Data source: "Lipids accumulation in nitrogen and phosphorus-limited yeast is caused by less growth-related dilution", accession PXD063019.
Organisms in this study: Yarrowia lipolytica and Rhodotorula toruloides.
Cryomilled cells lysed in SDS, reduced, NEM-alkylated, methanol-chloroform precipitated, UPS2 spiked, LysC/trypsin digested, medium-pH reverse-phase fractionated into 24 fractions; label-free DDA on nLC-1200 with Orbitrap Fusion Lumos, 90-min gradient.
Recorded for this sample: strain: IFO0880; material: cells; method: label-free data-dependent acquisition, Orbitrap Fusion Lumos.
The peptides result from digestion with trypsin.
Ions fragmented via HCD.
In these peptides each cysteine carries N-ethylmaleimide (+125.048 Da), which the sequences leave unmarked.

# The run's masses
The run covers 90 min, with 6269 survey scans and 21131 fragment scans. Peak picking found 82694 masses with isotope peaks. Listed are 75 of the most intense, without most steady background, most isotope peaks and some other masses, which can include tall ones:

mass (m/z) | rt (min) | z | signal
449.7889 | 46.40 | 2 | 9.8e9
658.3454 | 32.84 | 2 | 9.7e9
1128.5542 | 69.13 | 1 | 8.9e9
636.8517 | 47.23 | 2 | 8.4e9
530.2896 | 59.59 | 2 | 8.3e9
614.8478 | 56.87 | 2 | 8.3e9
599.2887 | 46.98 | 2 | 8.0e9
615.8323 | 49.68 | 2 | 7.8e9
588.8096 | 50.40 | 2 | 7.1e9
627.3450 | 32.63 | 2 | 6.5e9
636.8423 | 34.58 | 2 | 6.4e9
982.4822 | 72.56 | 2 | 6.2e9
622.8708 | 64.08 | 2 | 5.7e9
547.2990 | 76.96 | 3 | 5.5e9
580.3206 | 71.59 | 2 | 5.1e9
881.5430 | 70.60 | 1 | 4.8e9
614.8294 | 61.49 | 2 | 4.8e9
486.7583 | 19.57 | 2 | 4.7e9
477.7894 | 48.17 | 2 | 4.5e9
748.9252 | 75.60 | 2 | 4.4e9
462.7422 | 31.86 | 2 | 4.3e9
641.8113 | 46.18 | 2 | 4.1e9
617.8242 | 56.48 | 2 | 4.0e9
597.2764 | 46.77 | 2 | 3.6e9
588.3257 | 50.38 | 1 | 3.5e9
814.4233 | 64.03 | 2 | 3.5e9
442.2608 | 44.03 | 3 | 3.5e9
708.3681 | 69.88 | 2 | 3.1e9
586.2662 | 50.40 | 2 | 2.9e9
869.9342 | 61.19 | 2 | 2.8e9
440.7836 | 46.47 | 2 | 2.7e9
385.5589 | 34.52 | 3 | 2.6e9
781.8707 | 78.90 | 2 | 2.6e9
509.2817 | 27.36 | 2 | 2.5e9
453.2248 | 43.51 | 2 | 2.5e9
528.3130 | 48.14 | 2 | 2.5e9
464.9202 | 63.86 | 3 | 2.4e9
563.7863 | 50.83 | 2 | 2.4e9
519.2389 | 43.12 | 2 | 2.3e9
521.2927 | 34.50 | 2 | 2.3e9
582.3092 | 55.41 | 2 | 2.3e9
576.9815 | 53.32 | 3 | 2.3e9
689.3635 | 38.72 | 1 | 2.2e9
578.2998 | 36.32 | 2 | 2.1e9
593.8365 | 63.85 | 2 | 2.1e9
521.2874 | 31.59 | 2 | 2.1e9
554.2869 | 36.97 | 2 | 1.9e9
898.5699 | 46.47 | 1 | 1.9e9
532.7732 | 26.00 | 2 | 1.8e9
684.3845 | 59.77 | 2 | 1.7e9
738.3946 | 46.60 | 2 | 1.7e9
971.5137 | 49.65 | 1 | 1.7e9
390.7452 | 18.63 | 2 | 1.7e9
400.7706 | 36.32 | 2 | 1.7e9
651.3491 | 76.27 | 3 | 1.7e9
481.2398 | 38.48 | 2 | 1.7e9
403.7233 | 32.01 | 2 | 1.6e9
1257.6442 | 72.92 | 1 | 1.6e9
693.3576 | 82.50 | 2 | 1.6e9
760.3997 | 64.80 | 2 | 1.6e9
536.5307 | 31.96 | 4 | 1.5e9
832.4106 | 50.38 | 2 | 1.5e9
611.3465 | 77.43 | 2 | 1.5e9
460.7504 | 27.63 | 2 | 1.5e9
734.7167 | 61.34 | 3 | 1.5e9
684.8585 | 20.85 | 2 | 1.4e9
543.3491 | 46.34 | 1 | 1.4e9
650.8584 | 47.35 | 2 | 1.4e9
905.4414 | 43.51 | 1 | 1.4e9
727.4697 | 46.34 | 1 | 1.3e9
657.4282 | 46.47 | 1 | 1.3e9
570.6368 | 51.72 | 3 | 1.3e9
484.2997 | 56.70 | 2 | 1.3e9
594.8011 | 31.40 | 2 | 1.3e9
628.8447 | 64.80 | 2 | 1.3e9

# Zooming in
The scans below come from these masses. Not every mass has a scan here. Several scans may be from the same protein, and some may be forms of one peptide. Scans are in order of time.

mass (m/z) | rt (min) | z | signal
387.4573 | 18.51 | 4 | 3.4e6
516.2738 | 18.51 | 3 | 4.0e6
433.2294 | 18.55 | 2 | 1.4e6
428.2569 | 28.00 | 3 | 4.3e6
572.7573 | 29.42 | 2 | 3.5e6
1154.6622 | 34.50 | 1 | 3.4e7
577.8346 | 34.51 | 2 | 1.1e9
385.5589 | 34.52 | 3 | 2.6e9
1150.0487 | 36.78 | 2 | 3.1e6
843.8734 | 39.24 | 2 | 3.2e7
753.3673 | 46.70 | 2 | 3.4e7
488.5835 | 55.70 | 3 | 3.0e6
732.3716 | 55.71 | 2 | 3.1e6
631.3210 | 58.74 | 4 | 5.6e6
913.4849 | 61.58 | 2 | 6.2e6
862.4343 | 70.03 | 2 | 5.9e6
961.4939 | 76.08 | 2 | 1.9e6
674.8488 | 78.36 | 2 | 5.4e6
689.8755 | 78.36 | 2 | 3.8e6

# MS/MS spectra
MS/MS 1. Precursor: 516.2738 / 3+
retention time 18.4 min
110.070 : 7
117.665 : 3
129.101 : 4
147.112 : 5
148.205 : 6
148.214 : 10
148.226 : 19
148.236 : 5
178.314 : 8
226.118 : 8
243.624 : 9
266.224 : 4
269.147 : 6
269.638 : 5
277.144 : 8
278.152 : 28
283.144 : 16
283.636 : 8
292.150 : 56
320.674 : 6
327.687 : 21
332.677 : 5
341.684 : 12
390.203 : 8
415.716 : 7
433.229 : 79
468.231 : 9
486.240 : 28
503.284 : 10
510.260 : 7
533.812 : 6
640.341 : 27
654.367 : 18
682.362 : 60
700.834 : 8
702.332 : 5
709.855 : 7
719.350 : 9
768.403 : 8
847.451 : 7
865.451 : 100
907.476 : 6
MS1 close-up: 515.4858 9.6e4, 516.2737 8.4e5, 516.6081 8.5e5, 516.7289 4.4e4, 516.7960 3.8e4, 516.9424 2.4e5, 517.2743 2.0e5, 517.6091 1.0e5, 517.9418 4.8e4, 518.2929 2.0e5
Rank 1: QRNSPVPQHLQDK (very high, 99%)
Source protein: Actin filament binding protein (AAT19DRAFT_15365, A0A2T0A707)
Peak assignments:
110.070 : 7 imm(H)
117.665 : 3 unknown
129.101 : 4 y1-H2O
147.112 : 5 y1
148.205 : 6 unknown
148.214 : 10 unknown
148.226 : 19 unknown
148.236 : 5 unknown
178.314 : 8 unknown
226.118 : 8 internal PQ
243.624 : 9 b4²⁺
266.224 : 4 unknown
269.147 : 6 unknown
269.638 : 5 unknown
277.144 : 8 unknown
278.152 : 28 unknown
283.144 : 16 b5-H2O²⁺
283.636 : 8 b5-NH3²⁺
292.150 : 56 b5²⁺
320.674 : 6 y5²⁺
327.687 : 21 unknown
332.677 : 5 b6-H2O²⁺
341.684 : 12 b6²⁺
390.203 : 8 unknown
415.716 : 7 unknown
433.229 : 79 y7²⁺
468.231 : 9 b4-H2O
486.240 : 28 b4
503.284 : 10 y4
510.260 : 7 unknown
533.812 : 6 unknown
640.341 : 27 y5
654.367 : 18 a6
682.362 : 60 b6
700.834 : 8 unknown
702.332 : 5 unknown
709.855 : 7 unknown
719.350 : 9 internal PQHLQD
768.403 : 8 y6
847.451 : 7 unknown
865.451 : 100 y7
907.476 : 6 b8

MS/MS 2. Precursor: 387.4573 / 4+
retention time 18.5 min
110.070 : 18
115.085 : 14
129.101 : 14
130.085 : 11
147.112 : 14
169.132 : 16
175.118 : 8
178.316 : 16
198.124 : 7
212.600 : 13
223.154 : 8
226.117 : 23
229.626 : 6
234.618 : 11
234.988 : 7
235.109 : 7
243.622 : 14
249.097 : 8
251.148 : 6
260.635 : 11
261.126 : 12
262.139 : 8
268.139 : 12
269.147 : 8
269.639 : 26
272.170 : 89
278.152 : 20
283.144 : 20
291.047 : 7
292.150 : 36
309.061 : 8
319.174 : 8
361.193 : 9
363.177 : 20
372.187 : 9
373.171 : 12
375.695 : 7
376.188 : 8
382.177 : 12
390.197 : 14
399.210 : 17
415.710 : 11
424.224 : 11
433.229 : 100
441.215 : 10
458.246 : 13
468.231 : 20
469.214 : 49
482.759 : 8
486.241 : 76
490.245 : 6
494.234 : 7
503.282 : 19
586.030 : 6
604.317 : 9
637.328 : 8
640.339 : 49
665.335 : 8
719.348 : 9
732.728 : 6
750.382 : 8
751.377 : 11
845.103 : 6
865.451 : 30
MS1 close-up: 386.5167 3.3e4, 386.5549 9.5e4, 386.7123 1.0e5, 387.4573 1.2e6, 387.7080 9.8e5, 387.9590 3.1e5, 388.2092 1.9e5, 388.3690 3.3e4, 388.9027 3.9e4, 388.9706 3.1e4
The same neutral mass as scan 1, at another charge and at about the same time. Recurring here: that scan's b4, b4²⁺, b5²⁺, y1, y4, y5, y7 and y7²⁺.
Rank 1: QRNSPVPQHLQDK (very high, 99%)
Source protein: Actin filament binding protein (AAT19DRAFT_15365, A0A2T0A707)
Peak assignments:
110.070 : 18 imm(H)
115.085 : 14 unknown
129.101 : 14 y1-H2O
130.085 : 11 y1-NH3
147.112 : 14 y1
169.132 : 16 unknown
175.118 : 8 unknown
178.316 : 16 unknown
198.124 : 7 internal PQ-CO
212.600 : 13 unknown
223.154 : 8 internal HL-CO
226.117 : 23 internal PQ
229.626 : 6 unknown
234.618 : 11 b4-H2O²⁺
234.988 : 7 unknown
235.109 : 7 b4-NH3²⁺
243.622 : 14 b4²⁺
249.097 : 8 unknown
251.148 : 6 internal HL
260.635 : 11 unknown
261.126 : 12 unknown
262.139 : 8 y2
268.139 : 12 b2-NH3
269.147 : 8 unknown
269.639 : 26 unknown
272.170 : 89 unknown
278.152 : 20 unknown
283.144 : 20 b5-H2O²⁺
291.047 : 7 unknown
292.150 : 36 b5²⁺
309.061 : 8 unknown
319.174 : 8 unknown
361.193 : 9 unknown
363.177 : 20 internal PQH
372.187 : 9 y3-H2O
373.171 : 12 y3-NH3
375.695 : 7 y6-H2O²⁺
376.188 : 8 y6-NH3²⁺
382.177 : 12 unknown
390.197 : 14 y3
399.210 : 17 b3
415.710 : 11 unknown
424.224 : 11 y7-H2O²⁺
433.229 : 100 y7²⁺
441.215 : 10 unknown
458.246 : 13 a4
468.231 : 20 b4-H2O
469.214 : 49 b4-NH3
482.759 : 8 y8²⁺
486.241 : 76 b4
490.245 : 6 unknown
494.234 : 7 internal HLQD
503.282 : 19 y4
586.030 : 6 unknown
604.317 : 9 internal PQHLQ
637.328 : 8 unknown
640.339 : 49 y5
665.335 : 8 b6-NH3
719.348 : 9 internal PQHLQD
732.728 : 6 unknown
750.382 : 8 y6-H2O
751.377 : 11 y6-NH3
845.103 : 6 unknown
865.451 : 30 y7

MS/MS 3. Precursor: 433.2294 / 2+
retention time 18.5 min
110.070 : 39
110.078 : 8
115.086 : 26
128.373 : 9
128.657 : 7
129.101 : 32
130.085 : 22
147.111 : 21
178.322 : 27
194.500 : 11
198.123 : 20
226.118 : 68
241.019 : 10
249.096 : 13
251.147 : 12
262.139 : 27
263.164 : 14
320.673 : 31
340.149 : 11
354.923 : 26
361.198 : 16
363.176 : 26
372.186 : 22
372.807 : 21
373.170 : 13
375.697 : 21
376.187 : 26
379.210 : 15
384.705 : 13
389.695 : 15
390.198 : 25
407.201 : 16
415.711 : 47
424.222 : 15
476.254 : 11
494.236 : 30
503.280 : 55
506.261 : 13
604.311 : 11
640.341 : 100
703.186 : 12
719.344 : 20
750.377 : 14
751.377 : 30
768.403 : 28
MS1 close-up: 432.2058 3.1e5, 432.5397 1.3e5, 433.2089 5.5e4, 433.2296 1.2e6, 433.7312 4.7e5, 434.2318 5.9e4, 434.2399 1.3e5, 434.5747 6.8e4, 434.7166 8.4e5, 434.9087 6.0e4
Compared with scan 1, the neutral mass is about 681.36 Da lighter. The two peak together, so the shorter may have broken off the longer in the ion source. The peaks in common include scan 1's y1, y4, y5, y5²⁺ and y6. Shifted by that mass: that scan's b8 to 226.118 (b2 here).
Rank 1: PQHLQDK (very high, 99%)
Source protein: Actin filament binding protein (AAT19DRAFT_15365, A0A2T0A707)
Peak assignments:
110.070 : 39 imm(H)
110.078 : 8 unknown
115.086 : 26 unknown
128.373 : 9 unknown
128.657 : 7 unknown
129.101 : 32 y1-H2O
130.085 : 22 y1-NH3
147.111 : 21 y1
178.322 : 27 unknown
194.500 : 11 unknown
198.123 : 20 a2
226.118 : 68 b2
241.019 : 10 unknown
249.096 : 13 unknown
251.147 : 12 internal HL
262.139 : 27 y2
263.164 : 14 unknown
320.673 : 31 y5²⁺
340.149 : 11 unknown
354.923 : 26 unknown
361.198 : 16 unknown
363.176 : 26 b3
372.186 : 22 y3-H2O
372.807 : 21 unknown
373.170 : 13 y3-NH3
375.697 : 21 y6-H2O²⁺
376.187 : 26 y6-NH3²⁺
379.210 : 15 internal QHL
384.705 : 13 y6²⁺
389.695 : 15 unknown
390.198 : 25 y3
407.201 : 16 unknown
415.711 : 47 unknown
424.222 : 15 p-H2O²⁺
476.254 : 11 b4
494.236 : 30 internal HLQD
503.280 : 55 y4
506.261 : 13 unknown
604.311 : 11 b5
640.341 : 100 y5
703.186 : 12 unknown
719.344 : 20 b6
750.377 : 14 y6-H2O
751.377 : 30 y6-NH3
768.403 : 28 y6

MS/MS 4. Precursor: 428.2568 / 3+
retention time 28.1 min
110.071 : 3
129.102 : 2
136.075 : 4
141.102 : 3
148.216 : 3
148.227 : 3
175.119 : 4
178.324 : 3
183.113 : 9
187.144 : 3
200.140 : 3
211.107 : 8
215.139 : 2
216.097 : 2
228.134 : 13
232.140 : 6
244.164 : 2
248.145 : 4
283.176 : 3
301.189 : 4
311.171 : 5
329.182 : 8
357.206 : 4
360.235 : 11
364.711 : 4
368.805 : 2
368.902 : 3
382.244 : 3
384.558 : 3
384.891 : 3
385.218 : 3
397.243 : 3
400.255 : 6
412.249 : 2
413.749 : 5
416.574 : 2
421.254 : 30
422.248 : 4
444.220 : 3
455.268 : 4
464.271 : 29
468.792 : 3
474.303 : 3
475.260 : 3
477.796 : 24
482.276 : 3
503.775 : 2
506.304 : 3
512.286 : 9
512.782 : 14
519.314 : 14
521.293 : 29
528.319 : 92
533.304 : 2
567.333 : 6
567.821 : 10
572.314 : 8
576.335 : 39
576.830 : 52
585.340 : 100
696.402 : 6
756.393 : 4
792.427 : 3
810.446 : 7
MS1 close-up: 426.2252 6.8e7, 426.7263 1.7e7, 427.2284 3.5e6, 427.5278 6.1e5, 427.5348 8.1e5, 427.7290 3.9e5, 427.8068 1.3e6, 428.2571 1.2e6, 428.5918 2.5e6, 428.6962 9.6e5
Rank 1: INTLIRPDGRK (very high, 99%)
Source protein: DNA mismatch repair protein MSH5 (Rt10032_c10g4342, A0A511KK81)
Peak assignments:
110.071 : 3 unknown
129.102 : 2 y1-H2O
136.075 : 4 unknown
141.102 : 3 unknown
148.216 : 3 unknown
148.227 : 3 unknown
175.119 : 4 unknown
178.324 : 3 unknown
183.113 : 9 unknown
187.144 : 3 internal TL-CO
200.140 : 3 a2
211.107 : 8 b2-NH3
215.139 : 2 internal TL
216.097 : 2 internal NT
228.134 : 13 b2
232.140 : 6 unknown
244.164 : 2 unknown
248.145 : 4 unknown
283.176 : 3 unknown
301.189 : 4 a3
311.171 : 5 b3-H2O
329.182 : 8 b3
357.206 : 4 unknown
360.235 : 11 y3
364.711 : 4 y6²⁺
368.805 : 2 unknown
368.902 : 3 unknown
382.244 : 3 unknown
384.558 : 3 unknown
384.891 : 3 unknown
385.218 : 3 unknown
397.243 : 3 unknown
400.255 : 6 unknown
412.249 : 2 y7-H2O²⁺
413.749 : 5 unknown
416.574 : 2 unknown
421.254 : 30 y7²⁺
422.248 : 4 unknown
444.220 : 3 unknown
455.268 : 4 unknown
464.271 : 29 unknown
468.792 : 3 y8-H2O²⁺
474.303 : 3 unknown
475.260 : 3 y4
477.796 : 24 y8²⁺
482.276 : 3 unknown
503.775 : 2 unknown
506.304 : 3 unknown
512.286 : 9 unknown
512.782 : 14 unknown
519.314 : 14 y9-H2O²⁺
521.293 : 29 unknown
528.319 : 92 y9²⁺
533.304 : 2 unknown
567.333 : 6 unknown
567.821 : 10 unknown
572.314 : 8 y5
576.335 : 39 y10-H2O²⁺
576.830 : 52 y10-NH3²⁺
585.340 : 100 y10²⁺
696.402 : 6 unknown
756.393 : 4 unknown
792.427 : 3 unknown
810.446 : 7 unknown

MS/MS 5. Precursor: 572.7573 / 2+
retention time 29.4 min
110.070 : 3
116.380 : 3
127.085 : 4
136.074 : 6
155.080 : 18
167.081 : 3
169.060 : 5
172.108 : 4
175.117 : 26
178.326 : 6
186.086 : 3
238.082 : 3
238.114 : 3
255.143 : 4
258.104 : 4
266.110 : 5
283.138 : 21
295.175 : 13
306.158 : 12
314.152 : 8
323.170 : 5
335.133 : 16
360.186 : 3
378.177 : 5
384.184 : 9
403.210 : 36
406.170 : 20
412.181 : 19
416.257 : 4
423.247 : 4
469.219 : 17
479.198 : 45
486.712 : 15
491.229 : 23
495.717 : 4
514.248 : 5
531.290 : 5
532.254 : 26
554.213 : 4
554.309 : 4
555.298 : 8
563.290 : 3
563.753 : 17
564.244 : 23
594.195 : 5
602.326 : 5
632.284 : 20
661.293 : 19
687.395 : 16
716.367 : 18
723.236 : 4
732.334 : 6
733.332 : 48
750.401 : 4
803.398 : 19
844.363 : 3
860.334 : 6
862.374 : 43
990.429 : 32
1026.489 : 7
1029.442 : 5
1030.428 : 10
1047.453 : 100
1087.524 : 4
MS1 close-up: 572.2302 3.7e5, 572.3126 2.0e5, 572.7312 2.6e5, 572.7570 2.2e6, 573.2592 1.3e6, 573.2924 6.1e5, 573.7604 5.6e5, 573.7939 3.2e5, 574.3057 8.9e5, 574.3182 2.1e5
Rank 1: PGQETYYMR (very high, 99%)
Source protein: BY PROTMAP: gi|472582498|gb|EMS20184.1| B-block binding subunit of TFIIIC family protein [Rhodosporidium toruloides NP11] gi|647402374|emb|CDR48628.1| RHTO0S19e01068g1_1 [Rhodosporidium toruloides] (FGENESH: predicted gene_13.186, A0A0K3CPW1)
Peak assignments:
110.070 : 3 unknown
116.380 : 3 unknown
127.085 : 4 a2
136.074 : 6 imm(Y)
155.080 : 18 b2
167.081 : 3 unknown
169.060 : 5 unknown
172.108 : 4 unknown
175.117 : 26 y1
178.326 : 6 unknown
186.086 : 3 internal GQ
238.082 : 3 unknown
238.114 : 3 unknown
255.143 : 4 a3
258.104 : 4 internal QE
266.110 : 5 b3-NH3
283.138 : 21 b3
295.175 : 13 unknown
306.158 : 12 y2
314.152 : 8 unknown
323.170 : 5 unknown
335.133 : 16 unknown
360.186 : 3 unknown
378.177 : 5 unknown
384.184 : 9 a4
403.210 : 36 unknown
406.170 : 20 unknown
412.181 : 19 b4
416.257 : 4 unknown
423.247 : 4 unknown
469.219 : 17 y3
479.198 : 45 unknown
486.712 : 15 y7-H2O²⁺
491.229 : 23 unknown
495.717 : 4 y7²⁺
514.248 : 5 unknown
531.290 : 5 unknown
532.254 : 26 unknown
554.213 : 4 unknown
554.309 : 4 unknown
555.298 : 8 unknown
563.290 : 3 unknown
563.753 : 17 p-H2O²⁺
564.244 : 23 p-NH3²⁺
594.195 : 5 unknown
602.326 : 5 unknown
632.284 : 20 y4
661.293 : 19 unknown
687.395 : 16 unknown
716.367 : 18 unknown
723.236 : 4 unknown
732.334 : 6 unknown
733.332 : 48 y5
750.401 : 4 unknown
803.398 : 19 unknown
844.363 : 3 y6-H2O
860.334 : 6 unknown
862.374 : 43 y6
990.429 : 32 y7
1026.489 : 7 unknown
1029.442 : 5 y8-H2O
1030.428 : 10 y8-NH3
1047.453 : 100 y8
1087.524 : 4 unknown

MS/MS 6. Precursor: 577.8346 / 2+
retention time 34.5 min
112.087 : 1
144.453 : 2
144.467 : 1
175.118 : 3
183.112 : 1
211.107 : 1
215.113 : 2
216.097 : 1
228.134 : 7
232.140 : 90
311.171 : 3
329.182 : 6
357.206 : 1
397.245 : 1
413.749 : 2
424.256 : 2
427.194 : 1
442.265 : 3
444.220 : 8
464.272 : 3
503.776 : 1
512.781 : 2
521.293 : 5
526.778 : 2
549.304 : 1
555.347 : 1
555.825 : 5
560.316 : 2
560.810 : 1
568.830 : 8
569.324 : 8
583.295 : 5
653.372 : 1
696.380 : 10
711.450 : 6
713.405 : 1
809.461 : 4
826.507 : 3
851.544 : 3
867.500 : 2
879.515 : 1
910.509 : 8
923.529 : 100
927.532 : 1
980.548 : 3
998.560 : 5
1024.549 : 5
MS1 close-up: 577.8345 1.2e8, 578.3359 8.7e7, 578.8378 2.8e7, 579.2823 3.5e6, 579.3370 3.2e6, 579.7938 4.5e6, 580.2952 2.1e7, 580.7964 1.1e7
Compared with scan 4, this peptide measures about 128.09 Da lighter. Shared peaks include scan 4's b2 and b3. Shifted by that mass, divided by the ion's charge: that scan's y3 to 232.140 (y2 here), y5 to 444.220 (y4 here), y7²⁺ to 357.206 (y6²⁺ here), y8²⁺ to 413.749 (y7²⁺ here), y9²⁺ to 464.272 (y8²⁺ here).
Rank 1: INTLIRPDGR (very high, 99%)
Source protein: DNA mismatch repair protein MSH5 (Rt10032_c10g4342, A0A511KK81)
Peak assignments:
112.087 : 1 imm(R-NH3)
144.453 : 2 unknown
144.467 : 1 unknown
175.118 : 3 y1
183.112 : 1 unknown
211.107 : 1 b2-NH3
215.113 : 2 y2-NH3
216.097 : 1 internal NT
228.134 : 7 b2
232.140 : 90 y2
311.171 : 3 b3-H2O
329.182 : 6 b3
357.206 : 1 y6²⁺
397.245 : 1 unknown
413.749 : 2 y7²⁺
424.256 : 2 b4-H2O
427.194 : 1 y4-NH3
442.265 : 3 b4
444.220 : 8 y4
464.272 : 3 y8²⁺
503.776 : 1 unknown
512.781 : 2 y9-NH3²⁺
521.293 : 5 y9²⁺
526.778 : 2 unknown
549.304 : 1 unknown
555.347 : 1 b5
555.825 : 5 unknown
560.316 : 2 unknown
560.810 : 1 unknown
568.830 : 8 p-H2O²⁺
569.324 : 8 p-NH3²⁺
583.295 : 5 y5-NH3
653.372 : 1 unknown
696.380 : 10 y6-NH3
711.450 : 6 b6
713.405 : 1 y6
809.461 : 4 y7-NH3
826.507 : 3 unknown
851.544 : 3 unknown
867.500 : 2 unknown
879.515 : 1 unknown
910.509 : 8 y8-NH3
923.529 : 100 b8
927.532 : 1 y8
980.548 : 3 b9
998.560 : 5 unknown
1024.549 : 5 y9-NH3

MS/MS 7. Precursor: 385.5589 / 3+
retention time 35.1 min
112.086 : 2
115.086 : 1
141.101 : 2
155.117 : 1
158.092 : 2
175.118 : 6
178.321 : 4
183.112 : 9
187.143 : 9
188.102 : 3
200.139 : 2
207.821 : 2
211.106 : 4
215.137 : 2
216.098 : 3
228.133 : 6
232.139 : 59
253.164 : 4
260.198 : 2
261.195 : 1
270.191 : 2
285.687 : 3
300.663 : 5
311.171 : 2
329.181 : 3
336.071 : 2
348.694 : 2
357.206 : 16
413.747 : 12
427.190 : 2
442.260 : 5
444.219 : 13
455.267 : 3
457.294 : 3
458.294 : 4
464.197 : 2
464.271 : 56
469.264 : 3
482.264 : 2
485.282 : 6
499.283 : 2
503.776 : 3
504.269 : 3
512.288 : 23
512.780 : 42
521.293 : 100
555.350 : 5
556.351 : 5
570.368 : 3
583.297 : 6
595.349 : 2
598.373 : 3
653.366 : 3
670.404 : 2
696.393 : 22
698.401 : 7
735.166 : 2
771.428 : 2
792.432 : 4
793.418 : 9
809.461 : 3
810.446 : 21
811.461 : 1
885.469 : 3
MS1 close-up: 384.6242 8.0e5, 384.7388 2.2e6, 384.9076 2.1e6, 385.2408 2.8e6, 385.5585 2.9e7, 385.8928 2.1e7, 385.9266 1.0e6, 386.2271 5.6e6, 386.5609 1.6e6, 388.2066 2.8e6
Same neutral mass as scan 6, in a different charge state. The peaks in common include scan 6's b5, y1, y2, y4, y6²⁺, y7²⁺, y8²⁺ and y9²⁺.
Rank 1: INTLIRPDGR (very high, 99%)
Source protein: DNA mismatch repair protein MSH5 (Rt10032_c10g4342, A0A511KK81)
Peak assignments:
112.086 : 2 imm(R-NH3)
115.086 : 1 unknown
141.101 : 2 unknown
155.117 : 1 unknown
158.092 : 2 y1-NH3
175.118 : 6 y1
178.321 : 4 unknown
183.112 : 9 unknown
187.143 : 9 internal TL-CO
188.102 : 3 internal NT-CO
200.139 : 2 a2
207.821 : 2 unknown
211.106 : 4 b2-NH3
215.137 : 2 internal TL
216.098 : 3 internal NT
228.133 : 6 b2
232.139 : 59 y2
253.164 : 4 unknown
260.198 : 2 unknown
261.195 : 1 unknown
270.191 : 2 internal IR
285.687 : 3 unknown
300.663 : 5 y5²⁺
311.171 : 2 b3-H2O
329.181 : 3 b3
336.071 : 2 unknown
348.694 : 2 y6-NH3²⁺
357.206 : 16 y6²⁺
413.747 : 12 y7²⁺
427.190 : 2 y4-NH3
442.260 : 5 b4
444.219 : 13 y4
455.267 : 3 y8-H2O²⁺
457.294 : 3 unknown
458.294 : 4 unknown
464.197 : 2 unknown
464.271 : 56 y8²⁺
469.264 : 3 unknown
482.264 : 2 b9-NH3²⁺
485.282 : 6 unknown
499.283 : 2 unknown
503.776 : 3 unknown
504.269 : 3 unknown
512.288 : 23 y9-H2O²⁺
512.780 : 42 y9-NH3²⁺
521.293 : 100 y9²⁺
555.350 : 5 b5
556.351 : 5 unknown
570.368 : 3 unknown
583.297 : 6 y5-NH3
595.349 : 2 unknown
598.373 : 3 unknown
653.366 : 3 unknown
670.404 : 2 unknown
696.393 : 22 unknown
698.401 : 7 unknown
735.166 : 2 unknown
771.428 : 2 unknown
792.432 : 4 unknown
793.418 : 9 unknown
809.461 : 3 y7-NH3
810.446 : 21 unknown
811.461 : 1 unknown
885.469 : 3 unknown

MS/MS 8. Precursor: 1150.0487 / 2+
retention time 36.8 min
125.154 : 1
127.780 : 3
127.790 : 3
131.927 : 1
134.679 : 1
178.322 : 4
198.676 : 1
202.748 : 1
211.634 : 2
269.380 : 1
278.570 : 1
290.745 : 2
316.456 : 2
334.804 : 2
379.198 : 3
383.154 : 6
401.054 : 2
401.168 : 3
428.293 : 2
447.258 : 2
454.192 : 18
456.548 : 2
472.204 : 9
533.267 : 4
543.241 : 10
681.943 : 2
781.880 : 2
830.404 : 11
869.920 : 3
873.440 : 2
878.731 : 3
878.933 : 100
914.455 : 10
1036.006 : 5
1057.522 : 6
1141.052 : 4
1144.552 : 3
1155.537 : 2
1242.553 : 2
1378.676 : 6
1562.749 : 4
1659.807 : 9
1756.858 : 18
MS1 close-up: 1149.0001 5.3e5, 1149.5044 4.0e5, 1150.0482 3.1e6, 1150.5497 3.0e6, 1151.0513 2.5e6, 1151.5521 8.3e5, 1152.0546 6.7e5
Rank 1: (+42.01)-ADATAAPPPSPHSPSPTAAPSSSR (high, 90%)
Source protein: Delta 8-(E)-sphingolipid desaturase (AAT19DRAFT_9578, A0A2T0A2K3)
Peak assignments:
125.154 : 1 unknown
127.780 : 3 unknown
127.790 : 3 unknown
131.927 : 1 unknown
134.679 : 1 unknown
178.322 : 4 unknown
198.676 : 1 unknown
202.748 : 1 unknown
211.634 : 2 unknown
269.380 : 1 unknown
278.570 : 1 unknown
290.745 : 2 unknown
316.456 : 2 unknown
334.804 : 2 unknown
379.198 : 3 internal PPPS
383.154 : 6 b4-H2O
401.054 : 2 unknown
401.168 : 3 b4
428.293 : 2 unknown
447.258 : 2 unknown
454.192 : 18 b5-H2O
456.548 : 2 unknown
472.204 : 9 b5
533.267 : 4 y5
543.241 : 10 b6
681.943 : 2 unknown
781.880 : 2 y16²⁺
830.404 : 11 y17²⁺
869.920 : 3 y18-H2O²⁺
873.440 : 2 y9
878.731 : 3 unknown
878.933 : 100 y18²⁺
914.455 : 10 y19²⁺
1036.006 : 5 y22²⁺
1057.522 : 6 y11
1141.052 : 4 p-H2O²⁺
1144.552 : 3 y12
1155.537 : 2 b12
1242.553 : 2 b13
1378.676 : 6 y14
1562.749 : 4 y16
1659.807 : 9 y17
1756.858 : 18 y18

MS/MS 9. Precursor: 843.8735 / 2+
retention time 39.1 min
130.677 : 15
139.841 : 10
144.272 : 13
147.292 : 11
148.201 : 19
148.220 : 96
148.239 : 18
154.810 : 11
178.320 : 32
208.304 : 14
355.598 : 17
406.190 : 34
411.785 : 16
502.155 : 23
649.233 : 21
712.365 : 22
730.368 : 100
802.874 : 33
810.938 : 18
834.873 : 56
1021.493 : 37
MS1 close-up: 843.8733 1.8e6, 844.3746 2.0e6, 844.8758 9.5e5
Rank 1: QM(+15.99)DQFYQPQVGSDK (low, 60%)
Source protein: Amino acid transporter transmembrane domain-containing protein (AAT19DRAFT_13601, A0A2T0AC40), if the peptide is right
Peak assignments:
130.677 : 15 unknown
139.841 : 10 unknown
144.272 : 13 unknown
147.292 : 11 unknown
148.201 : 19 unknown
148.220 : 96 unknown
148.239 : 18 unknown
154.810 : 11 unknown
178.320 : 32 unknown
208.304 : 14 unknown
355.598 : 17 unknown
406.190 : 34 y4
411.785 : 16 unknown
502.155 : 23 b4-NH3
649.233 : 21 b5-NH3
712.365 : 22 y7-H2O
730.368 : 100 y7
802.874 : 33 unknown
810.938 : 18 unknown
834.873 : 56 p-H2O²⁺
1021.493 : 37 y9

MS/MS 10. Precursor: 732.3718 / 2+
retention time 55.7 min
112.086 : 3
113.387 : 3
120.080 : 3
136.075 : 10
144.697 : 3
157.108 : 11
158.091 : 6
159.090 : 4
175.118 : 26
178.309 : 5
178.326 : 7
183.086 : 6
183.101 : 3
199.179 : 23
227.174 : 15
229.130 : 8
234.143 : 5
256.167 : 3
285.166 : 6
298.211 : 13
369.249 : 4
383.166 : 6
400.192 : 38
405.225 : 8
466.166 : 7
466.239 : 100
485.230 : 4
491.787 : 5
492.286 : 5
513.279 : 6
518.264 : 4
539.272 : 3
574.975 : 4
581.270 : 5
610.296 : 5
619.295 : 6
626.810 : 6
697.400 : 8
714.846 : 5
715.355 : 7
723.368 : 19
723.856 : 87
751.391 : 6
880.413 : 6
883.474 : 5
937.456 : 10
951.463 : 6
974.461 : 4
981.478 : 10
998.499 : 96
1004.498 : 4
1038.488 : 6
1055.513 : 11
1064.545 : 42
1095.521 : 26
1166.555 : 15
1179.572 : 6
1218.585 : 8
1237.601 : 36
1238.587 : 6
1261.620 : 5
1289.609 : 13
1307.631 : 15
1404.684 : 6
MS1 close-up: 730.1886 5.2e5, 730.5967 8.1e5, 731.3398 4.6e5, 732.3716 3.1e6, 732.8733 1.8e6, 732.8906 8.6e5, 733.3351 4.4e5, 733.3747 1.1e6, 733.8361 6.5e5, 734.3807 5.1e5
Rank 1: RQDLALWDGYAR (very high, 99%)
Source protein: BY PROTMAP: gi|647394756|emb|CDR35990.1| RHTO0S01e11694g1_1 [Rhodosporidium toruloides] (FGENESH: predicted gene_2.377, A0A0K3C9N5)
Peak assignments:
112.086 : 3 imm(R-NH3)
113.387 : 3 unknown
120.080 : 3 unknown
136.075 : 10 imm(Y)
144.697 : 3 unknown
157.108 : 11 y1-H2O
158.091 : 6 y1-NH3
159.090 : 4 imm(W)
175.118 : 26 y1
178.309 : 5 unknown
178.326 : 7 unknown
183.086 : 6 unknown
183.101 : 3 unknown
199.179 : 23 unknown
227.174 : 15 unknown
229.130 : 8 y2-NH3
234.143 : 5 unknown
256.167 : 3 unknown
285.166 : 6 b2
298.211 : 13 internal LAL
369.249 : 4 unknown
383.166 : 6 b3-NH3
400.192 : 38 b3
405.225 : 8 unknown
466.166 : 7 unknown
466.239 : 100 y4
485.230 : 4 unknown
491.787 : 5 unknown
492.286 : 5 unknown
513.279 : 6 b4
518.264 : 4 unknown
539.272 : 3 unknown
574.975 : 4 unknown
581.270 : 5 y5
610.296 : 5 unknown
619.295 : 6 unknown
626.810 : 6 unknown
697.400 : 8 b6
714.846 : 5 unknown
715.355 : 7 unknown
723.368 : 19 p-H2O²⁺
723.856 : 87 p-NH3²⁺
751.391 : 6 unknown
880.413 : 6 unknown
883.474 : 5 b7
937.456 : 10 unknown
951.463 : 6 y8
974.461 : 4 unknown
981.478 : 10 b8-NH3
998.499 : 96 b8
1004.498 : 4 unknown
1038.488 : 6 b9-NH3
1055.513 : 11 b9
1064.545 : 42 y9
1095.521 : 26 unknown
1166.555 : 15 unknown
1179.572 : 6 y10
1218.585 : 8 b10
1237.601 : 36 unknown
1238.587 : 6 unknown
1261.620 : 5 a11
1289.609 : 13 b11
1307.631 : 15 y11
1404.684 : 6 unknown

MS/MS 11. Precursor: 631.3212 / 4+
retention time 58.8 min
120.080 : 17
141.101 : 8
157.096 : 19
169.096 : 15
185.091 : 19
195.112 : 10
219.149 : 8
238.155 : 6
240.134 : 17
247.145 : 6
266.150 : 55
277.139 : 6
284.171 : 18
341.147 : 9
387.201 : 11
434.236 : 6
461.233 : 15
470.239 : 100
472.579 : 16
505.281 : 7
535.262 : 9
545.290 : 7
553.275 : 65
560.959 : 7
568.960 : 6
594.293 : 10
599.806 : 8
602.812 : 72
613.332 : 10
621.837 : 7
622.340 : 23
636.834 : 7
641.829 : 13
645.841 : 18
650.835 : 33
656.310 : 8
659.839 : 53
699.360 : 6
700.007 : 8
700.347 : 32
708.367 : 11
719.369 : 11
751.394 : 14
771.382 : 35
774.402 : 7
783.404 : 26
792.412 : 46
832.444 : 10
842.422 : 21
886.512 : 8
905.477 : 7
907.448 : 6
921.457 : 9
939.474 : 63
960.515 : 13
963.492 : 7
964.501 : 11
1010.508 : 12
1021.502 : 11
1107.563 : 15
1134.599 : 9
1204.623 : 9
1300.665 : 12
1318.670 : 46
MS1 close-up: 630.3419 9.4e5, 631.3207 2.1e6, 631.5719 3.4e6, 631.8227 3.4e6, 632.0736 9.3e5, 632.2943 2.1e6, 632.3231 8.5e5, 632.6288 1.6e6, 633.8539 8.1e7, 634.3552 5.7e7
Rank 1: SPSSPVIDHTPSIPPAPAAFPGDHK (very high, 99%)
Source protein: RHTO0S11e00804g1_1 (RHTO0S_11e00804g, A0A061BC73)
Peak assignments:
120.080 : 17 imm(F)
141.101 : 8 internal PA-CO
157.096 : 19 a2
169.096 : 15 internal PA
185.091 : 19 b2
195.112 : 10 internal PP
219.149 : 8 unknown
238.155 : 6 unknown
240.134 : 17 internal APA
247.145 : 6 unknown
266.150 : 55 internal PPA
277.139 : 6 y5²⁺
284.171 : 18 y2
341.147 : 9 b4-H2O
387.201 : 11 unknown
434.236 : 6 unknown
461.233 : 15 y9-H2O²⁺
470.239 : 100 y9²⁺
472.579 : 16 unknown
505.281 : 7 internal PPAPAA
535.262 : 9 y5-H2O
545.290 : 7 unknown
553.275 : 65 y5
560.959 : 7 unknown
568.960 : 6 unknown
594.293 : 10 b12-H2O²⁺
599.806 : 8 unknown
602.812 : 72 y12²⁺
613.332 : 10 unknown
621.837 : 7 unknown
622.340 : 23 unknown
636.834 : 7 unknown
641.829 : 13 unknown
645.841 : 18 unknown
650.835 : 33 b13-H2O²⁺
656.310 : 8 unknown
659.839 : 53 b13²⁺
699.360 : 6 b14-H2O²⁺
700.007 : 8 unknown
700.347 : 32 y6
708.367 : 11 b14²⁺
719.369 : 11 unknown
751.394 : 14 y15²⁺
771.382 : 35 y7
774.402 : 7 unknown
783.404 : 26 unknown
792.412 : 46 b16²⁺
832.444 : 10 unknown
842.422 : 21 y8
886.512 : 8 unknown
905.477 : 7 unknown
907.448 : 6 unknown
921.457 : 9 y9-H2O
939.474 : 63 y9
960.515 : 13 unknown
963.492 : 7 unknown
964.501 : 11 unknown
1010.508 : 12 y10
1021.502 : 11 b10
1107.563 : 15 y11
1134.599 : 9 unknown
1204.623 : 9 y12
1300.665 : 12 b13-H2O
1318.670 : 46 b13

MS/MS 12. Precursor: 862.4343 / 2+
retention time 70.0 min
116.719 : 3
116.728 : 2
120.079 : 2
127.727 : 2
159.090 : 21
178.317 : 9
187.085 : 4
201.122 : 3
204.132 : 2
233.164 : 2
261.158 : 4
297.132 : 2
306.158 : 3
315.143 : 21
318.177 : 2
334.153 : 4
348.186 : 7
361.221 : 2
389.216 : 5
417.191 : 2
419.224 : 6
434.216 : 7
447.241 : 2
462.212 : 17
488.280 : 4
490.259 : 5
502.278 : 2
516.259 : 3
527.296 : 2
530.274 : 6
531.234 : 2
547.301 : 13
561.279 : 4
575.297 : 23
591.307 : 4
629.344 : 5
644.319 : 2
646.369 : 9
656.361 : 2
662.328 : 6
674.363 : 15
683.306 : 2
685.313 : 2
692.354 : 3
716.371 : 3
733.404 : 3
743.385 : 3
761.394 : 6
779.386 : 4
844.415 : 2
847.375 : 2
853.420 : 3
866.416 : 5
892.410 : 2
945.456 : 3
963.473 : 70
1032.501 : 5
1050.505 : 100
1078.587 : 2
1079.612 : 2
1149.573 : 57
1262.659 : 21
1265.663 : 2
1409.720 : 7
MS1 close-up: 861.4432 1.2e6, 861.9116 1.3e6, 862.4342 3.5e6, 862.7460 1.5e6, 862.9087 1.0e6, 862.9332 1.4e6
Rank 1: GAWFLVSPSSTTAAGSGK (very high, 99%)
Source protein: ELMO/CED-12 family-domain containing protein (AAT19DRAFT_9199, A0A2T0AJC9)
Peak assignments:
116.719 : 3 unknown
116.728 : 2 unknown
120.079 : 2 imm(F)
127.727 : 2 unknown
159.090 : 21 imm(W)
178.317 : 9 unknown
187.085 : 4 unknown
201.122 : 3 unknown
204.132 : 2 y2
233.164 : 2 internal FL-CO
261.158 : 4 internal FL
297.132 : 2 b3-H2O
306.158 : 3 internal WF-CO
315.143 : 21 b3
318.177 : 2 unknown
334.153 : 4 internal WF
348.186 : 7 y4
361.221 : 2 unknown
389.216 : 5 unknown
417.191 : 2 unknown
419.224 : 6 y5
434.216 : 7 a4
447.241 : 2 internal WFL
462.212 : 17 b4
488.280 : 4 unknown
490.259 : 5 y6
502.278 : 2 unknown
516.259 : 3 unknown
527.296 : 2 unknown
530.274 : 6 unknown
531.234 : 2 unknown
547.301 : 13 a5
561.279 : 4 unknown
575.297 : 23 b5
591.307 : 4 y7
629.344 : 5 unknown
644.319 : 2 unknown
646.369 : 9 a6
656.361 : 2 unknown
662.328 : 6 unknown
674.363 : 15 b6
683.306 : 2 unknown
685.313 : 2 unknown
692.354 : 3 y8
716.371 : 3 unknown
733.404 : 3 a7
743.385 : 3 b7-H2O
761.394 : 6 b7
779.386 : 4 y9
844.415 : 2 unknown
847.375 : 2 unknown
853.420 : 3 p-H2O²⁺
866.416 : 5 y10
892.410 : 2 unknown
945.456 : 3 y11-H2O
963.473 : 70 y11
1032.501 : 5 b10
1050.505 : 100 y12
1078.587 : 2 unknown
1079.612 : 2 unknown
1149.573 : 57 y13
1262.659 : 21 y14
1265.663 : 2 unknown
1409.720 : 7 y15

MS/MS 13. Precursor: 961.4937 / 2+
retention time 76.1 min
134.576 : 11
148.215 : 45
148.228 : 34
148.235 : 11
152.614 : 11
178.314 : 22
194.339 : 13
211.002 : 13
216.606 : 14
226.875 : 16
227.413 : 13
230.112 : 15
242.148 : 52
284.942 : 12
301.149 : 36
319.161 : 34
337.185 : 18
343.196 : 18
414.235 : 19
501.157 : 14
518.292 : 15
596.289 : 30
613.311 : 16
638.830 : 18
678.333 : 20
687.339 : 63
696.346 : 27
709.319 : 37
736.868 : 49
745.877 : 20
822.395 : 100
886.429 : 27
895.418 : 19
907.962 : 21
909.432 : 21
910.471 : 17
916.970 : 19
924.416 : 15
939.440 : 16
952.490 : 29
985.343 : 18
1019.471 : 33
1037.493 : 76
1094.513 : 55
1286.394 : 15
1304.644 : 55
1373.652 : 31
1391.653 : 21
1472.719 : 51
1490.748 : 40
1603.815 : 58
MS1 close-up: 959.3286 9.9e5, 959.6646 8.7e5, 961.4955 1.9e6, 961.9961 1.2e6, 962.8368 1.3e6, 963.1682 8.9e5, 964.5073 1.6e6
Rank 1: ALEEHEISQGPLSVLQTA (very high, 99%)
Source protein: Small nuclear ribonucleoprotein Sm D2 (FGENESH: predicted gene_2.609, A0A061BHK0)
Peak assignments:
134.576 : 11 unknown
148.215 : 45 unknown
148.228 : 34 unknown
148.235 : 11 unknown
152.614 : 11 unknown
178.314 : 22 unknown
194.339 : 13 unknown
211.002 : 13 unknown
216.606 : 14 unknown
226.875 : 16 unknown
227.413 : 13 unknown
230.112 : 15 internal QT
242.148 : 52 internal LQ
284.942 : 12 unknown
301.149 : 36 y3-H2O
319.161 : 34 y3
337.185 : 18 unknown
343.196 : 18 internal LQT
414.235 : 19 y4-H2O
501.157 : 14 unknown
518.292 : 15 unknown
596.289 : 30 b11²⁺
613.311 : 16 unknown
638.830 : 18 unknown
678.333 : 20 unknown
687.339 : 63 b13-H2O²⁺
696.346 : 27 b13²⁺
709.319 : 37 b6
736.868 : 49 b14-H2O²⁺
745.877 : 20 b14²⁺
822.395 : 100 b7
886.429 : 27 unknown
895.418 : 19 unknown
907.962 : 21 b17-H2O²⁺
909.432 : 21 b8
910.471 : 17 unknown
916.970 : 19 b17²⁺
924.416 : 15 unknown
939.440 : 16 unknown
952.490 : 29 p-H2O²⁺
985.343 : 18 unknown
1019.471 : 33 b9-H2O
1037.493 : 76 b9
1094.513 : 55 b10
1286.394 : 15 unknown
1304.644 : 55 b12
1373.652 : 31 b13-H2O
1391.653 : 21 unknown
1472.719 : 51 b14-H2O
1490.748 : 40 b14
1603.815 : 58 b15

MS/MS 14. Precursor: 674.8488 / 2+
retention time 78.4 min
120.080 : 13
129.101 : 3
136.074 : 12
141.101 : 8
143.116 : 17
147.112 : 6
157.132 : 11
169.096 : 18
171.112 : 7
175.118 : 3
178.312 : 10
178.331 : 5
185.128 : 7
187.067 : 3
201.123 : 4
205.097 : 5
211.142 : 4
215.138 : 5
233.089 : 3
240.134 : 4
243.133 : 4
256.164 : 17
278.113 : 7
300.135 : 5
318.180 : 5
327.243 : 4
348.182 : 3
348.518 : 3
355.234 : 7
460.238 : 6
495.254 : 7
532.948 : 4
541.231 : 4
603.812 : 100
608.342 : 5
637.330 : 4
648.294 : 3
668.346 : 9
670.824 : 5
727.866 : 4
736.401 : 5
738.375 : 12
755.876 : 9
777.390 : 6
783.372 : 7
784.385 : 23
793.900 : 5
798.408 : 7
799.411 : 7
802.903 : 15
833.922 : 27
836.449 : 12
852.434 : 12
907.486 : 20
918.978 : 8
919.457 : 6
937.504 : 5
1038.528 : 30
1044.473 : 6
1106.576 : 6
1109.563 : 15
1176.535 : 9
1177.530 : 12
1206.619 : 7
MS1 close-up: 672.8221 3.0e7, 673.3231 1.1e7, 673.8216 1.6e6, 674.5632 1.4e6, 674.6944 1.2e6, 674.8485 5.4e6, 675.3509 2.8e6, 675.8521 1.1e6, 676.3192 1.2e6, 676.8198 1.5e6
Rank 1: AAPAMADLLFGSGK (very high, 99%)
Source protein: BY PROTMAP: gi|647394756|emb|CDR35990.1| RHTO0S01e11694g1_1 [Rhodosporidium toruloides] (FGENESH: predicted gene_2.377, A0A0K3C9N5)
Peak assignments:
120.080 : 13 imm(F)
129.101 : 3 y1-H2O
136.074 : 12 unknown
141.101 : 8 unknown
143.116 : 17 unknown
147.112 : 6 y1
157.132 : 11 unknown
169.096 : 18 unknown
171.112 : 7 unknown
175.118 : 3 unknown
178.312 : 10 unknown
178.331 : 5 unknown
185.128 : 7 unknown
187.067 : 3 unknown
201.123 : 4 unknown
205.097 : 5 unknown
211.142 : 4 unknown
215.138 : 5 unknown
233.089 : 3 unknown
240.134 : 4 b3
243.133 : 4 unknown
256.164 : 17 unknown
278.113 : 7 unknown
300.135 : 5 internal PAM
318.180 : 5 internal LFG
327.243 : 4 unknown
348.182 : 3 y4
348.518 : 3 unknown
355.234 : 7 unknown
460.238 : 6 unknown
495.254 : 7 y5
532.948 : 4 unknown
541.231 : 4 unknown
603.812 : 100 y12²⁺
608.342 : 5 y6
637.330 : 4 unknown
648.294 : 3 unknown
668.346 : 9 unknown
670.824 : 5 unknown
727.866 : 4 unknown
736.401 : 5 unknown
738.375 : 12 unknown
755.876 : 9 unknown
777.390 : 6 unknown
783.372 : 7 unknown
784.385 : 23 unknown
793.900 : 5 unknown
798.408 : 7 unknown
799.411 : 7 unknown
802.903 : 15 unknown
833.922 : 27 unknown
836.449 : 12 y8
852.434 : 12 unknown
907.486 : 20 y9
918.978 : 8 unknown
919.457 : 6 unknown
937.504 : 5 unknown
1038.528 : 30 y10
1044.473 : 6 unknown
1106.576 : 6 unknown
1109.563 : 15 y11
1176.535 : 9 unknown
1177.530 : 12 unknown
1206.619 : 7 y12

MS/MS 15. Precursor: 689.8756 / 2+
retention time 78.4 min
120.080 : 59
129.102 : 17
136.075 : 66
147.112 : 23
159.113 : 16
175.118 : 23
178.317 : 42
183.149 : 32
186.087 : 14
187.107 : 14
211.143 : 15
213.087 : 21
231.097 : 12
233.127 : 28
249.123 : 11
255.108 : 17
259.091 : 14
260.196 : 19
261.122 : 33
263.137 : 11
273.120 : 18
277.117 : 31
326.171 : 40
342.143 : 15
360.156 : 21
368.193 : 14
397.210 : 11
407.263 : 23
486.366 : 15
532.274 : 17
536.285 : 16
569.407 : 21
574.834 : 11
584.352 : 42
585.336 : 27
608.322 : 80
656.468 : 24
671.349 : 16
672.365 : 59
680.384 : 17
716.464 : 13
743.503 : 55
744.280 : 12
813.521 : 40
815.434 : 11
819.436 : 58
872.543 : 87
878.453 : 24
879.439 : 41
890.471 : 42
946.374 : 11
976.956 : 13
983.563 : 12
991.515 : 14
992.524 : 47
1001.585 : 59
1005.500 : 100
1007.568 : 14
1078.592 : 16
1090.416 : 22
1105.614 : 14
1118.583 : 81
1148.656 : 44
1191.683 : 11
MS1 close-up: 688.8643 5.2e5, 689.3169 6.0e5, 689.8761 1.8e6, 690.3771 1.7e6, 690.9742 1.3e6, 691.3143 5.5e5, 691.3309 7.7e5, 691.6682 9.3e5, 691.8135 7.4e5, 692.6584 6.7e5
Rank 1: ETFEESGLLLLK (very high, 99%)
Source protein: BY PROTMAP: gi|472584258|gb|EMS21864.1| NUDIX hydrolase domain containing protein [Rhodosporidium toruloides NP11] gi|647394416|emb|CDR35645.1| RHTO0S01e03972g1_1 [Rhodosporidium toruloides] (FGENESH: predicted gene_10.182, A0A0K3CIJ6)
Peak assignments:
120.080 : 59 imm(F)
129.102 : 17 y1-H2O
136.075 : 66 unknown
147.112 : 23 y1
159.113 : 16 unknown
175.118 : 23 unknown
178.317 : 42 unknown
183.149 : 32 unknown
186.087 : 14 unknown
187.107 : 14 unknown
211.143 : 15 unknown
213.087 : 21 b2-H2O
231.097 : 12 b2
233.127 : 28 unknown
249.123 : 11 unknown
255.108 : 17 unknown
259.091 : 14 unknown
260.196 : 19 y2
261.122 : 33 unknown
263.137 : 11 unknown
273.120 : 18 unknown
277.117 : 31 unknown
326.171 : 40 unknown
342.143 : 15 unknown
360.156 : 21 b3-H2O
368.193 : 14 unknown
397.210 : 11 unknown
407.263 : 23 unknown
486.366 : 15 y4
532.274 : 17 unknown
536.285 : 16 unknown
569.407 : 21 unknown
574.834 : 11 y10²⁺
584.352 : 42 unknown
585.336 : 27 unknown
608.322 : 80 unknown
656.468 : 24 y6
671.349 : 16 unknown
672.365 : 59 unknown
680.384 : 17 unknown
716.464 : 13 unknown
743.503 : 55 y7
744.280 : 12 unknown
813.521 : 40 unknown
815.434 : 11 unknown
819.436 : 58 unknown
872.543 : 87 y8
878.453 : 24 unknown
879.439 : 41 unknown
890.471 : 42 unknown
946.374 : 11 unknown
976.956 : 13 unknown
983.563 : 12 y9-H2O
991.515 : 14 unknown
992.524 : 47 unknown
1001.585 : 59 y9
1005.500 : 100 unknown
1007.568 : 14 unknown
1078.592 : 16 unknown
1090.416 : 22 unknown
1105.614 : 14 unknown
1118.583 : 81 unknown
1148.656 : 44 y10
1191.683 : 11 unknown

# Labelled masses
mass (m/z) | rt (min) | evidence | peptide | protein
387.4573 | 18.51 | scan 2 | QRNSPVPQHLQDK | Actin filament binding protein (A0A2T0A707)
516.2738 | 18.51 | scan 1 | QRNSPVPQHLQDK | Actin filament binding protein (A0A2T0A707)
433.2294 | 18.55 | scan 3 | PQHLQDK | Actin filament binding protein (A0A2T0A707)
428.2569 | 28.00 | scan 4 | INTLIRPDGRK | DNA mismatch repair protein MSH5 (A0A511KK81)
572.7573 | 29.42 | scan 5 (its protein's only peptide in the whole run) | PGQETYYMR | BY PROTMAP: gi|472582498|gb|EMS20184.1| B-block binding subunit of TFIIIC family protein [Rhodosporidium toruloides NP11] gi|647402374|emb|CDR48628.1| RHTO0S19e01068g1_1 [Rhodosporidium toruloides] (A0A0K3CPW1) (rests on one peptide)
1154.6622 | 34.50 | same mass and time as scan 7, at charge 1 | INTLIRPDGR | DNA mismatch repair protein MSH5 (A0A511KK81)
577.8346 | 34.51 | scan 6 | INTLIRPDGR | DNA mismatch repair protein MSH5 (A0A511KK81)
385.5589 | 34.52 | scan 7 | INTLIRPDGR | DNA mismatch repair protein MSH5 (A0A511KK81)
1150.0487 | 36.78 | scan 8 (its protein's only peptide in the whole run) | (+42.01)-ADATAAPPPSPHSPSPTAAPSSSR | Delta 8-(E)-sphingolipid desaturase (A0A2T0A2K3) (rests on one peptide)
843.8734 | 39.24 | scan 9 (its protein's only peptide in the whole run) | QM(+15.99)DQFYQPQVGSDK (uncertain) | Amino acid transporter transmembrane domain-containing protein (A0A2T0AC40), if the peptide is right (rests on one peptide)
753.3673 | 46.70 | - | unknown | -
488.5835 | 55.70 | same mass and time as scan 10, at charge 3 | RQDLALWDGYAR | BY PROTMAP: gi|647394756|emb|CDR35990.1| RHTO0S01e11694g1_1 [Rhodosporidium toruloides] (A0A0K3C9N5)
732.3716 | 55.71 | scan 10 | RQDLALWDGYAR | BY PROTMAP: gi|647394756|emb|CDR35990.1| RHTO0S01e11694g1_1 [Rhodosporidium toruloides] (A0A0K3C9N5)
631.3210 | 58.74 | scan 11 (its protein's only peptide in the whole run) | SPSSPVIDHTPSIPPAPAAFPGDHK | RHTO0S11e00804g1_1 (A0A061BC73) (rests on one peptide)
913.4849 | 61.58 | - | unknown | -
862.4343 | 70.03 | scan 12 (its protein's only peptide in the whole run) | GAWFLVSPSSTTAAGSGK | ELMO/CED-12 family-domain containing protein (A0A2T0AJC9) (rests on one peptide)
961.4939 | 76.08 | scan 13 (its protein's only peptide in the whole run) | ALEEHEISQGPLSVLQTA | Small nuclear ribonucleoprotein Sm D2 (A0A061BHK0) (rests on one peptide)
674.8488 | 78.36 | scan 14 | AAPAMADLLFGSGK | BY PROTMAP: gi|647394756|emb|CDR35990.1| RHTO0S01e11694g1_1 [Rhodosporidium toruloides] (A0A0K3C9N5)
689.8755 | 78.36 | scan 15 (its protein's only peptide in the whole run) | ETFEESGLLLLK | BY PROTMAP: gi|472584258|gb|EMS21864.1| NUDIX hydrolase domain containing protein [Rhodosporidium toruloides NP11] gi|647394416|emb|CDR35645.1| RHTO0S01e03972g1_1 [Rhodosporidium toruloides] (A0A0K3CIJ6) (rests on one peptide)

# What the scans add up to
- Scans 1, 2 and 3: 2 peptides of Actin filament binding protein (AAT19DRAFT_15365, A0A2T0A707). These scans cover residues 97-109 of its 472 residues.
- Scans 4, 6 and 7: 2 peptides of DNA mismatch repair protein MSH5 (Rt10032_c10g4342, A0A511KK81). These scans cover residues 1067-1077 of its 1099 residues.
- Scans 10 and 14: 2 peptides of BY PROTMAP: gi|647394756|emb|CDR35990.1| RHTO0S01e11694g1_1 [Rhodosporidium toruloides] (FGENESH: predicted gene_2.377, A0A0K3C9N5). These scans cover residues 717-730 and 794-805 of its 1189 residues.